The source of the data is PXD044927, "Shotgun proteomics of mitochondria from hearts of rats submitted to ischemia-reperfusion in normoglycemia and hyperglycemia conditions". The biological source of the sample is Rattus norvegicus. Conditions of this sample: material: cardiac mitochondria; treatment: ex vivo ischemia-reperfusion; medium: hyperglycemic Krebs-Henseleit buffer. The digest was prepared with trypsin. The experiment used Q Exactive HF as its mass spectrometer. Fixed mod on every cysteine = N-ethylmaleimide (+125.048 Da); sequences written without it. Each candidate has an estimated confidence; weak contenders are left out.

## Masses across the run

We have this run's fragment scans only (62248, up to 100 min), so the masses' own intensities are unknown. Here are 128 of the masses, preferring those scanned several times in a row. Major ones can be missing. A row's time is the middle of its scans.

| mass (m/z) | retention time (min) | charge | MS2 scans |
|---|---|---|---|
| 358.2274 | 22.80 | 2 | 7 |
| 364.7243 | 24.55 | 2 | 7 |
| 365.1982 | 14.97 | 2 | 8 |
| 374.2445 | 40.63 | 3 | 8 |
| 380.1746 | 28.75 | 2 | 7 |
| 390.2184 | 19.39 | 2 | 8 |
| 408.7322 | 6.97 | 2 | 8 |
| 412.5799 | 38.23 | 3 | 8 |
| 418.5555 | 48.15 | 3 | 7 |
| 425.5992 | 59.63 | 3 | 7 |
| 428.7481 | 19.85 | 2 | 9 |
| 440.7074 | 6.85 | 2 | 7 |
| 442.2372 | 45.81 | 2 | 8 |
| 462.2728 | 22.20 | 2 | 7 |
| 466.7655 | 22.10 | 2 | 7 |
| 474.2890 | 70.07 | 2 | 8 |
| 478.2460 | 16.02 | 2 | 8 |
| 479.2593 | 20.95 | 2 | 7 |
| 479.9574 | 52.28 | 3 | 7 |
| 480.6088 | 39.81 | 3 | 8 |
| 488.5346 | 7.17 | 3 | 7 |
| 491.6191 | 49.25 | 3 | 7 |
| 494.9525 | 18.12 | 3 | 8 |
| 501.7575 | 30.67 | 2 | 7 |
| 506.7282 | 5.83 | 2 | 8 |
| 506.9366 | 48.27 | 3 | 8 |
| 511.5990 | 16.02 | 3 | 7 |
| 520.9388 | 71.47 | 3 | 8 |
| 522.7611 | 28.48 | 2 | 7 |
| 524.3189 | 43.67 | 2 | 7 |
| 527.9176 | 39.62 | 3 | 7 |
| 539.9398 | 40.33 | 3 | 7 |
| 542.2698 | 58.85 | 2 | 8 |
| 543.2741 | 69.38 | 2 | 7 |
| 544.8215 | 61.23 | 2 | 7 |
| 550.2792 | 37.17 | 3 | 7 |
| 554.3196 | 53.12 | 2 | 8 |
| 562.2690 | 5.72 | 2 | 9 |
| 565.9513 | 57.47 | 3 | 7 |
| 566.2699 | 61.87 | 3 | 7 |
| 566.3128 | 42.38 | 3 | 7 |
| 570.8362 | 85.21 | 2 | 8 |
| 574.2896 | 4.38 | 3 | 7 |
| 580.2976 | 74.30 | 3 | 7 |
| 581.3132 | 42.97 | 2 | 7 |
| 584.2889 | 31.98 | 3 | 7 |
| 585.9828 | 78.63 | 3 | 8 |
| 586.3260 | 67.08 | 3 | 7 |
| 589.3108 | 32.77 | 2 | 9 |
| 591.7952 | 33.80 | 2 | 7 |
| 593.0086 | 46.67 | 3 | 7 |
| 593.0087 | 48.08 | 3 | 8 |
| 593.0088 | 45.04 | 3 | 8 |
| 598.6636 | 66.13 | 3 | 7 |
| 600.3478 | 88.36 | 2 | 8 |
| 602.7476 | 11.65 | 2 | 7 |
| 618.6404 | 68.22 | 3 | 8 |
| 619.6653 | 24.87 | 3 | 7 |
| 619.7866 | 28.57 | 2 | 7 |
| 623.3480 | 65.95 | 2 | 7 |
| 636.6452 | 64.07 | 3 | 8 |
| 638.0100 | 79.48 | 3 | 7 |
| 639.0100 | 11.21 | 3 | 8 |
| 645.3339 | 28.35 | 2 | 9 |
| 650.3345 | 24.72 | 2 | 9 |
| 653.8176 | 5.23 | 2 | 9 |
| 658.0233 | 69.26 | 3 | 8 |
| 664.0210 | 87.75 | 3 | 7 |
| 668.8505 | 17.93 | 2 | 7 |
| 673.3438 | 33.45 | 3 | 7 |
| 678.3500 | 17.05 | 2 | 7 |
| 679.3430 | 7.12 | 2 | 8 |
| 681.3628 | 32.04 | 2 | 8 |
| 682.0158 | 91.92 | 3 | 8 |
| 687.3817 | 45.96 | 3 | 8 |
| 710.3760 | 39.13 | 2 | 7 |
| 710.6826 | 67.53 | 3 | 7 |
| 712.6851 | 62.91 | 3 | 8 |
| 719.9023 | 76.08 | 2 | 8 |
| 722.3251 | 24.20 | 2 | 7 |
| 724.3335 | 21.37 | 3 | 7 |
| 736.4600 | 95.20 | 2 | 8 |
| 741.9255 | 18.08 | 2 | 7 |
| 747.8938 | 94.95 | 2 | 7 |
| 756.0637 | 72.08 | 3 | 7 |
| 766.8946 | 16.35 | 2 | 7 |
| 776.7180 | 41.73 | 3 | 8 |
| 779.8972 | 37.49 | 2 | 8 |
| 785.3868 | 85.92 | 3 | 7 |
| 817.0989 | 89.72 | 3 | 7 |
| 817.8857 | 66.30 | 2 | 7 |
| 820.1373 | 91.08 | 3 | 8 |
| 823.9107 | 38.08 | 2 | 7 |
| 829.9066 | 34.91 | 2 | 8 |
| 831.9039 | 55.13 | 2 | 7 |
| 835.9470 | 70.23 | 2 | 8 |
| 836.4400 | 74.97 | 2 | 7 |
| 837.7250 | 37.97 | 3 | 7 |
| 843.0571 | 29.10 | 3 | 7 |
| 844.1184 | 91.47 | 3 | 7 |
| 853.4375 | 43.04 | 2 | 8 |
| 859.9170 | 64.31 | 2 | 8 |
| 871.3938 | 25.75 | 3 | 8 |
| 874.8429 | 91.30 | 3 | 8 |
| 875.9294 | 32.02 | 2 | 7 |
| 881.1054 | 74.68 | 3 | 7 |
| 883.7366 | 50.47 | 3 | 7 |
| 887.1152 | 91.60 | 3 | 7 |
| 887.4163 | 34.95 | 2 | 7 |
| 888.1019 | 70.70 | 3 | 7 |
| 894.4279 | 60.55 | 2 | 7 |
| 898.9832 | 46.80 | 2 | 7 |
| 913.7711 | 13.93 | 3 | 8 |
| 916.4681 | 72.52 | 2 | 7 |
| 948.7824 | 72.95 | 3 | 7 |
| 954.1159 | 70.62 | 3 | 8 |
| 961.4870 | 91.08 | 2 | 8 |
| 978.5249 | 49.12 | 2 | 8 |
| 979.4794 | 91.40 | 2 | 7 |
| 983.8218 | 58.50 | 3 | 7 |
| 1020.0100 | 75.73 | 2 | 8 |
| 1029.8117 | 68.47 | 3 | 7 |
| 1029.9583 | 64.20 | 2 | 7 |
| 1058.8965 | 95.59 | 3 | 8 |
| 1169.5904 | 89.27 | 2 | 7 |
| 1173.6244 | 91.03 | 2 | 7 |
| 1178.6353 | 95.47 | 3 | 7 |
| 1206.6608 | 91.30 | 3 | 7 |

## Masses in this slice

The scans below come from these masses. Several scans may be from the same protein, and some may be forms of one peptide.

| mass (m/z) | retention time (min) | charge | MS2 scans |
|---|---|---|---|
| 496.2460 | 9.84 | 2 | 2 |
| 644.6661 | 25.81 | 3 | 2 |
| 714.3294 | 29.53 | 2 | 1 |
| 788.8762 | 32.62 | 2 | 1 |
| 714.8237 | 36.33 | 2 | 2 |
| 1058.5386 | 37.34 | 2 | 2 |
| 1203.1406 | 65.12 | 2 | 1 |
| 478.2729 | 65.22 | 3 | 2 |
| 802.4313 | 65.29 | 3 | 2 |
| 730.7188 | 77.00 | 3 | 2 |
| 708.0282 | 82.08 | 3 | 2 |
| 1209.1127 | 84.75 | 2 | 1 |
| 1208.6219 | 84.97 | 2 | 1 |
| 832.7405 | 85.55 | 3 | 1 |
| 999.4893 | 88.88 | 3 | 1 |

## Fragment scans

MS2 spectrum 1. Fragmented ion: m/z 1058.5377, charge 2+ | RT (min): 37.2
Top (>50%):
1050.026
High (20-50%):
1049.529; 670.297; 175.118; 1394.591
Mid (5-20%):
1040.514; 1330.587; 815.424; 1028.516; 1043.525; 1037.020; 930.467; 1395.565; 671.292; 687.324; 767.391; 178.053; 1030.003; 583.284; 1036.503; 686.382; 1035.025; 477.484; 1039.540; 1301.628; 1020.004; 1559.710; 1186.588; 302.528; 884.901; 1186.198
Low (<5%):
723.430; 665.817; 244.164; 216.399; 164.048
What each peak is: y1 = 175.118, y5 = 583.284, y7 = 767.391, y8 = 930.467, y11 = 1301.628, y13 = 1559.710, b6 = 686.382, b7 = 815.424, b10 = 1186.588, b9-H2O = 1040.514, p-H2O++ = 1049.529, p-NH3++ = 1050.026
Top hit: LSISREEQDKYAIGSYTR - 90%

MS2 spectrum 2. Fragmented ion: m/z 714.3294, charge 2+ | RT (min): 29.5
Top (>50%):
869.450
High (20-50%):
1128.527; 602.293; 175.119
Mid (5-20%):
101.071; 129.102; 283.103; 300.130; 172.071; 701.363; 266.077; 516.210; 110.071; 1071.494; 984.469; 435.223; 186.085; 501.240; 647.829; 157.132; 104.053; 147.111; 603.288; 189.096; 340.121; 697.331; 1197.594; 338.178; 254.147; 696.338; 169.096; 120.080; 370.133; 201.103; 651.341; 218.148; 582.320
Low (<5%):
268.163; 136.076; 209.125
What each peak is: y1 = 175.119, y2 = 338.178, y3 = 501.240, y4 = 602.293, y5 = 701.363, y7 = 869.450, y7++ = 435.223, y8 = 984.469, y9 = 1071.494, y10 = 1128.527, b2 = 172.071, b3 = 300.130, b3-NH3 = 283.103, b4-NH3 = 340.121, PA internal = 169.096, GQ internal = 186.085, PAV internal = 268.163, imm. Q = 101.071, imm. Y = 136.076
Top hit: NGQGSDPAVTYYR - 99%

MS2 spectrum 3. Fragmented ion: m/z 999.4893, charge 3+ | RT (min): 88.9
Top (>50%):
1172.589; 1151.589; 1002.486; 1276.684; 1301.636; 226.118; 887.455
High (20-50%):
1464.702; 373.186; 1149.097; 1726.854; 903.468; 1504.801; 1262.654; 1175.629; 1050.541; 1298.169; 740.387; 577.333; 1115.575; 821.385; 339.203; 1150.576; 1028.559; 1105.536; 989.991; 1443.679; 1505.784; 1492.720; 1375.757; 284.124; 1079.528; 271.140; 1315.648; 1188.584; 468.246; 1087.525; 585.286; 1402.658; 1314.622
What each peak is: y8 = 903.468, y9 = 1050.541, y10 = 1151.589, y12 = 1492.720, b7 = 821.385, y17-H2O++ = 1002.486, y19-H2O++ = 1079.528, b3-H2O = 284.124, PFQ internal = 373.186, PGSITE internal = 585.286
Top hit: ETAFPFQPGSITEVCITFDQADLTIK - 60%
Looks chimeric with: TLSSSTQASIEIDSLYEGIDFYTSITR [z=3] - y6 = 740.387, y7 = 887.455, b11 = 1105.536, y9 = 1115.575, y10 = 1172.589, y11 = 1301.636, y12 = 1464.702

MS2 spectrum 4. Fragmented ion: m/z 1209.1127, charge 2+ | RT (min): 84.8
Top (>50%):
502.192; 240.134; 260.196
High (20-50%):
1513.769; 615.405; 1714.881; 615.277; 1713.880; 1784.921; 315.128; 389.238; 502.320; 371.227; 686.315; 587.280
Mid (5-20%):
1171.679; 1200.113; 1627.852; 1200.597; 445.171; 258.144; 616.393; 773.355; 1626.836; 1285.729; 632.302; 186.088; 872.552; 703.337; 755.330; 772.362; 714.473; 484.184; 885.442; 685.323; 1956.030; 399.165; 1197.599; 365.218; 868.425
What each peak is: y2 = 260.196, y3 = 389.238, y4 = 502.320, y5 = 615.405, y6 = 714.473, y8 = 872.552, y13 = 1171.679, y14 = 1285.729, y15 = 1513.769, y16 = 1626.836, y17 = 1713.880, y18 = 1784.921, b2 = 186.088, b3 = 315.128, b6 = 632.302, b7 = 703.337, y3-H2O = 371.227, b4-NH3 = 445.171, b5-NH3 = 502.192, b6-NH3 = 615.277, b7-H2O = 685.323, b7-NH3 = 686.315, b8-H2O = 772.362, b8-NH3 = 773.355, b9-H2O = 885.442, p-NH3++ = 1200.113, EK-H2O internal = 240.134, EK internal = 258.144, y16 M+1 = 1627.852, y17 M+1 = 1714.881
Top hit: QGEFGLASICNGGGGASAVLIEKL as its M+1 isotope - 99%

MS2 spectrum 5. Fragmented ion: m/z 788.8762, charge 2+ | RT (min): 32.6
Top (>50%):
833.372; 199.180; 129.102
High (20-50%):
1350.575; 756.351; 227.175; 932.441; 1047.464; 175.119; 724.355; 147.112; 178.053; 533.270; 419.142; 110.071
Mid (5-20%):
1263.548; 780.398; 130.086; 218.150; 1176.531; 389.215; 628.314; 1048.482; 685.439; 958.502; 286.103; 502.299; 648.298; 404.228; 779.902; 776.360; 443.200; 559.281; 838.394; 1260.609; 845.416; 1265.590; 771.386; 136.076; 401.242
What each peak is: y1 = 175.119, y4 = 404.228, y5 = 533.270, y6 = 648.298, y7 = 776.360, y8 = 833.372, y9 = 932.441, y10 = 1047.464, y11 = 1176.531, y12 = 1263.548, y13 = 1350.575, b2 = 227.175, b4 = 401.242, a2 = 199.180, SSED internal = 419.142
Top hit: LLSSEDVGQDEGATR - 75%

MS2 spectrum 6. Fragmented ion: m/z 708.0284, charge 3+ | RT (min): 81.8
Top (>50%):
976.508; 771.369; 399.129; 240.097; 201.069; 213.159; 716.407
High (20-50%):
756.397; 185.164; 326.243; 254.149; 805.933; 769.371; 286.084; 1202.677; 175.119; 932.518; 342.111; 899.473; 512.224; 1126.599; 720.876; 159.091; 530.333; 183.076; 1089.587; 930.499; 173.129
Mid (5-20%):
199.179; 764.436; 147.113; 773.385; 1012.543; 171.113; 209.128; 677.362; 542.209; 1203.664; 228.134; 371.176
What each peak is: y1 = 147.113, y6 = 771.369, y7 = 899.473, y8 = 1012.543, y9 = 1126.599, y11++ = 677.362, y12++ = 720.876, y13++ = 756.397, y14++ = 805.933, b2 = 342.111, b3 = 399.129, b4 = 512.224
Top hit: [Acetyl]-ACGLVASNLNLKPGECLK - 99%

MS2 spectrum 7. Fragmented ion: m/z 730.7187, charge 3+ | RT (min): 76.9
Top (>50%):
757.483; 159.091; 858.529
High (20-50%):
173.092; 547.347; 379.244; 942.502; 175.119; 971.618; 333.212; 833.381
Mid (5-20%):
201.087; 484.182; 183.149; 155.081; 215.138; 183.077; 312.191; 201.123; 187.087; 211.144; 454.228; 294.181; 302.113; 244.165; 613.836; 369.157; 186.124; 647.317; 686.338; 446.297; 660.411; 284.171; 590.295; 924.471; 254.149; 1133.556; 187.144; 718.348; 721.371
What each peak is: y3 = 333.212, y4 = 446.297, y5 = 547.347, y7 = 757.483, y7++ = 379.244, y8 = 858.529, y9 = 971.618, b2 = 201.087, y4-NH3++ = 215.138, b2-H2O = 183.077, b3-H2O = 369.157, b4-H2O = 484.182, a2 = 173.092, PI-CO internal = 183.149, GK internal = 186.124, IS internal = 201.123, PI internal = 211.144, ITP-H2O internal = 294.181, WD internal = 302.113, ITP internal = 312.191, imm. W = 159.091
Top hit: EAWDAGKFANEITPITISVK - 90%

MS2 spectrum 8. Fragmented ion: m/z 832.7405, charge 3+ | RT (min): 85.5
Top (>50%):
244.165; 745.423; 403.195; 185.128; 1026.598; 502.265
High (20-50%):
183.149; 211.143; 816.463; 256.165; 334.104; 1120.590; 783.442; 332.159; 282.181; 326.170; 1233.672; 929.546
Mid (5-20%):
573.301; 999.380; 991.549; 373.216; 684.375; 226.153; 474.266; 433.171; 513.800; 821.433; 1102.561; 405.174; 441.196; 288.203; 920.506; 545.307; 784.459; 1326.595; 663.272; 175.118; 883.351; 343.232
What each peak is: y2 = 244.165, y3 = 343.232, y7 = 745.423, y7++ = 373.216, y8 = 816.463, y9 = 929.546, y10 = 1026.598, y10++ = 513.800, b2 = 185.128, b3 = 256.165, b5 = 474.266, b9 = 883.351, y2-H2O = 226.153, PI-CO internal = 183.149, PI internal = 211.143, PLA internal = 282.181, DPI internal = 326.170, PAY internal = 332.159, APAY internal = 403.195, DPID internal = 441.196, PAYAV internal = 502.265
Top hit: IAAFADAAVDPIDFPLAPAYAVPK, carrying an iron(III) ion in place of three protons (+52.911 Da) at an undetermined site - 40%

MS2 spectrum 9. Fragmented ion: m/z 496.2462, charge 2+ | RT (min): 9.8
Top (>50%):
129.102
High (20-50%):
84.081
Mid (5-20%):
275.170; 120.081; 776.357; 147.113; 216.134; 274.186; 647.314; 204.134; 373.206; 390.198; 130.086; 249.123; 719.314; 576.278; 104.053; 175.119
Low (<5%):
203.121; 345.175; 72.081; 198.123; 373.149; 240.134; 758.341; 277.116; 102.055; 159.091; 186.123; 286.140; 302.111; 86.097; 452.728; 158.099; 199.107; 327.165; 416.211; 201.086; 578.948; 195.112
What each peak is: y1 = 147.113, y2 = 204.134, y3 = 275.170, y4 = 390.198, y5 = 576.278, y6 = 647.314, y7 = 776.357, y8++ = 452.728, b2 = 216.134, b3 = 345.175, b4 = 416.211, y1-H2O = 129.102, y1-NH3 = 130.086, y2-H2O = 186.123, y7-H2O = 758.341, b2-H2O = 198.123, b2-NH3 = 199.107, b3-H2O = 327.165, AWD internal = 373.149, imm. K-NH3 = 84.081, imm. E = 102.055, imm. W = 159.091
Top hit: SKEAWDAGK - 99%

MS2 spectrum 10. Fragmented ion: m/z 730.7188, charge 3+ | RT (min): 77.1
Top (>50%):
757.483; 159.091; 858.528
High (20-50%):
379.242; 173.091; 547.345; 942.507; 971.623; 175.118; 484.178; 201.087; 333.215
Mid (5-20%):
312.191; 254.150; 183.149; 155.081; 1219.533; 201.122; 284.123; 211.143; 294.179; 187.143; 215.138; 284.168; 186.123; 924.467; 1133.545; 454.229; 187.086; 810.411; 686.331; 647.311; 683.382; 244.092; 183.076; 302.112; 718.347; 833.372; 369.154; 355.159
Same precursor as scan 7 and at about the same time. Shared peaks include that scan's b2, y3, y5, y7, y7++, y8 and y9.
What each peak is: y3 = 333.215, y5 = 547.345, y7 = 757.483, y7++ = 379.242, y8 = 858.528, y9 = 971.623, b2 = 201.087, b11 = 1219.533, y4-NH3++ = 215.138, b2-H2O = 183.076, b3-H2O = 369.154, b4-H2O = 484.178, a2 = 173.091, PI-CO internal = 183.149, GK internal = 186.123, IS internal = 201.122, PI internal = 211.143, NE internal = 244.092, ITP-H2O internal = 294.179, WD internal = 302.112, ITP internal = 312.191, imm. W = 159.091
Top hit: EAWDAGKFANEITPITISVK - 90%

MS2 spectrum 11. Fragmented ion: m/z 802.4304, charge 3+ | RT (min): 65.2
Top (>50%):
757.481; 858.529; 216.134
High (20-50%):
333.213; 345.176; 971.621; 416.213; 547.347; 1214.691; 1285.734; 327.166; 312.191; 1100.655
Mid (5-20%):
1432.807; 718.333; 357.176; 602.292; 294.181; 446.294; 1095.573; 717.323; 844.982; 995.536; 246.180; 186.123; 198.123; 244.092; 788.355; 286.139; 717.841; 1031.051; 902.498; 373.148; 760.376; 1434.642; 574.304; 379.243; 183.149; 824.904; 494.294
Against scan 10, this peptide measures about 215.13 Da heavier. The peaks in common include scan 10's y3, y5, y7, y7++, y8 and y9. Moved by the same mass: that scan's b2 to 416.213 (b4 here).
What each peak is: y2 = 246.180, y3 = 333.213, y4 = 446.294, y5 = 547.347, y7 = 757.481, y7++ = 379.243, y8 = 858.529, y9 = 971.621, y10 = 1100.655, y11 = 1214.691, y12 = 1285.734, y13 = 1432.807, y16++ = 844.982, y17++ = 902.498, y18++ = 995.536, y19++ = 1031.051, y20++ = 1095.573, b2 = 216.134, b3 = 345.176, b4 = 416.213, b5 = 602.292, b6 = 717.323, b7 = 788.355, b13++ = 717.841, b15++ = 824.904, b2-H2O = 198.123, b3-H2O = 327.166, GK internal = 186.123, NE internal = 244.092, ITP-H2O internal = 294.181, ITP internal = 312.191, NEI internal = 357.176, AWD internal = 373.148
Top hit: SKEAWDAGKFANEITPITISVK - 99%

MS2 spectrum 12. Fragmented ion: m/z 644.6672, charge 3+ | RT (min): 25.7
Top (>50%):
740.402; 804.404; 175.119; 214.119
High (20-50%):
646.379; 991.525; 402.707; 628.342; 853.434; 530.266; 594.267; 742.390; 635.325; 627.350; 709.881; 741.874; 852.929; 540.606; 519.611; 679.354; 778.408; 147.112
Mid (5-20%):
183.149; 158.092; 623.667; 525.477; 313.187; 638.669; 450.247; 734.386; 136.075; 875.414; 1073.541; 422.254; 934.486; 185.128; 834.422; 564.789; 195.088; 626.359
What each peak is: y1 = 175.119, y6 = 594.267, y8 = 804.404, y8++ = 402.707, y16++ = 741.874, y17+++ = 540.606, b2 = 214.119, b3 = 313.187, b4 = 450.247, b7 = 635.325, b8 = 734.386, b11 = 991.525, b12++ = 564.789, y1-NH3 = 158.092, y6-CH4SO = 530.266, y8-CH4SO = 740.402, y10-CH4SO = 934.486, y16-CH4SO++ = 709.881, a4 = 422.254, p-H2O+++ = 638.669, HG internal = 195.088
Top hit: VNVHGGAVSLGHPIGM[Oxidation]SGAR - 90%

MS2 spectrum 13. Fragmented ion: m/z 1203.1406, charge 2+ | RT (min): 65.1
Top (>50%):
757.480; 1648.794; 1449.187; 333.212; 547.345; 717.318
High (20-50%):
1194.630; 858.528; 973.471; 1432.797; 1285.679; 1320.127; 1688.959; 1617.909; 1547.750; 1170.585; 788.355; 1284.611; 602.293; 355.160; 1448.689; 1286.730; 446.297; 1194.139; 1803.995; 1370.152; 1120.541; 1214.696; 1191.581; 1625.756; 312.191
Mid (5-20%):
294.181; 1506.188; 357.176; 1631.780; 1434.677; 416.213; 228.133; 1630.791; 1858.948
Same neutral mass as scan 11, at another charge and at about the same time. The peaks in common include that scan's b7, y3, y4, y5, y7, y8, y11 and y13.
What each peak is: y3 = 333.212, y4 = 446.297, y5 = 547.345, y7 = 757.480, y8 = 858.528, y11 = 1214.696, y13 = 1432.797, y15 = 1617.909, y16 = 1688.959, y17 = 1803.995, b4 = 416.213, b5 = 602.293, b6 = 717.318, b7 = 788.355, b9 = 973.471, b10 = 1120.541, b11 = 1191.581, b13 = 1434.677, b14 = 1547.750, b15 = 1648.794, b17 = 1858.948, b15-H2O = 1630.791, b15-NH3 = 1631.780, p-H2O++ = 1194.139, p-NH3++ = 1194.630, ITP-H2O internal = 294.181, ITP internal = 312.191, NEI internal = 357.176
Top hit: SKEAWDAGKFANEITPITISVK - 99%

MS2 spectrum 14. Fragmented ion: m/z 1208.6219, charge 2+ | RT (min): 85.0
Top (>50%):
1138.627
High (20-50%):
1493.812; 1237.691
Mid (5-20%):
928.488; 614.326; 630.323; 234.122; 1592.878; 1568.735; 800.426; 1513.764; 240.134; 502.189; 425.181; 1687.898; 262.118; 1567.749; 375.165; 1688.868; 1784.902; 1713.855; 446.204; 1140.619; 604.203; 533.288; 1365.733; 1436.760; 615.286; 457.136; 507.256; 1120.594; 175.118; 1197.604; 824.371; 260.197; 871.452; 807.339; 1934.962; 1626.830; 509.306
What each peak is: y2 = 375.165, y3 = 446.204, y5 = 630.323, y7 = 800.426, y9 = 928.488, y11 = 1138.627, y12 = 1237.691, y13 = 1365.733, y15 = 1493.812, y16 = 1592.878, b2 = 262.118, b3 = 425.181, a2 = 234.122, PLGAGI internal = 509.306
Top hit: NFYGGNGIVGAQVPLGAGIALACK as its M+1 isotope - 90%

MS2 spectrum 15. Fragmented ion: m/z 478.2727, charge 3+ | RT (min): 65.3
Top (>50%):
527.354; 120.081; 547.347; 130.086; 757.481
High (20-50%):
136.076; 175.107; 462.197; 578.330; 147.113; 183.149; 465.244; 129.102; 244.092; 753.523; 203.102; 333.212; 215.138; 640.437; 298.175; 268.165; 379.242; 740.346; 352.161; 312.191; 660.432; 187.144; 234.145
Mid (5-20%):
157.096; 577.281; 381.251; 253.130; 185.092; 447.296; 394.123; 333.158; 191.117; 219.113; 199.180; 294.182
Relative to scan 7, the neutral mass is about 757.34 Da lighter. The peaks in common include scan 7's y3, y5, y7 and y7++.
What each peak is: y1 = 147.113, y3 = 333.212, y5 = 547.347, y6 = 660.432, y7 = 757.481, y7++ = 379.242, b2 = 219.113, b3 = 333.158, b4 = 462.197, y1-H2O = 129.102, y1-NH3 = 130.086, y4-NH3++ = 215.138, a2 = 191.117, ITP-H2O internal = 294.182, ITP internal = 312.191, imm. F = 120.081
Top hit: FANEITPITISVK - 99%

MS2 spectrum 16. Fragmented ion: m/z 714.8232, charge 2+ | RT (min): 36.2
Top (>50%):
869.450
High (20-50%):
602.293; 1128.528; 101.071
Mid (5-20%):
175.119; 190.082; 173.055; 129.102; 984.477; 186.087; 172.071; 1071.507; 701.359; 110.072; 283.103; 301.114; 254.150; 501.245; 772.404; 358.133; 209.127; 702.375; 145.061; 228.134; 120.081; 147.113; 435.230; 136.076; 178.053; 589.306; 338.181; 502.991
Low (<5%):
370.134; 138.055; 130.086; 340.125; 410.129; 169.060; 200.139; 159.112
Relative to scan 2, the neutral mass is about 0.99 Da heavier. The peaks in common include that scan's y3, y4, y5, y7, y7++, y8, y9 and y10. Shifted by that mass: that scan's b2 to 173.055, b3 to 301.114.
What each peak is: y1 = 175.119, y2 = 338.181, y3 = 501.245, y4 = 602.293, y5 = 701.359, y6 = 772.404, y7 = 869.450, y7++ = 435.230, y8 = 984.477, y9 = 1071.507, y10 = 1128.528, b2 = 173.055, b3 = 301.114, b4 = 358.133, b3-H2O = 283.103, b4-H2O = 340.125, a2 = 145.061, GQ internal = 186.087, imm. Q = 101.071, imm. Y = 136.076
Top hit: N[Deamidated]GQGSDPAVTYYR - 95%

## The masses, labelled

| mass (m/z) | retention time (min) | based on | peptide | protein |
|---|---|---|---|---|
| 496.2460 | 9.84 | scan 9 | SKEAWDAGK | Acat1 |
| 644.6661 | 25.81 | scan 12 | VNVHGGAVSLGHPIGM[Oxidation]SGAR | Acat1 |
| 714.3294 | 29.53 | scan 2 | NGQGSDPAVTYYR | Cyb5b |
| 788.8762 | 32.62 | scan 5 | LLSSEDVGQDEGATR (uncertain) | - |
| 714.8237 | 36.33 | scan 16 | N[Deamidated]GQGSDPAVTYYR | Cyb5b |
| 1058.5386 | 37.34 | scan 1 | LSISREEQDKYAIGSYTR | Acat1 |
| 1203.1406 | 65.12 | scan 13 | SKEAWDAGKFANEITPITISVK | Acat1 |
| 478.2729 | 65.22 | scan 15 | FANEITPITISVK | Acat1 |
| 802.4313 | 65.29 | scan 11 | SKEAWDAGKFANEITPITISVK | Acat1 |
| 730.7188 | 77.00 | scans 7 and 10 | EAWDAGKFANEITPITISVK | Acat1 |
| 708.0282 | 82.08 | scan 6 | [Acetyl]-ACGLVASNLNLKPGECLK | Lgals1 |
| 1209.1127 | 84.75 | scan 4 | QGEFGLASICNGGGGASAVLIEKL as its M+1 isotope | Acat1 |
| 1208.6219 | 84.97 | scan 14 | NFYGGNGIVGAQVPLGAGIALACK as its M+1 isotope | Pdha1 |
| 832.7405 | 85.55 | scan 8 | IAAFADAAVDPIDFPLAPAYAVPK with an iron(III) ion in place of three protons (+52.911 Da) (unlocalised) (only a guess) | Acat1, if the peptide is right |
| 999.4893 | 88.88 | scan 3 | ETAFPFQPGSITEVCITFDQADLTIK (uncertain) | Lgals1, if the peptide is right |

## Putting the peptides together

- Scans 1, 4, 7, 9, 10, 11, 12, 13 and 15: 7 peptides of Acetyl-CoA acetyltransferase, mitochondrial (Acat1, P17764). These scans cover residues 201-240, 371-390 and 401-424 of its 424 residues. Scan 8 may belong here too.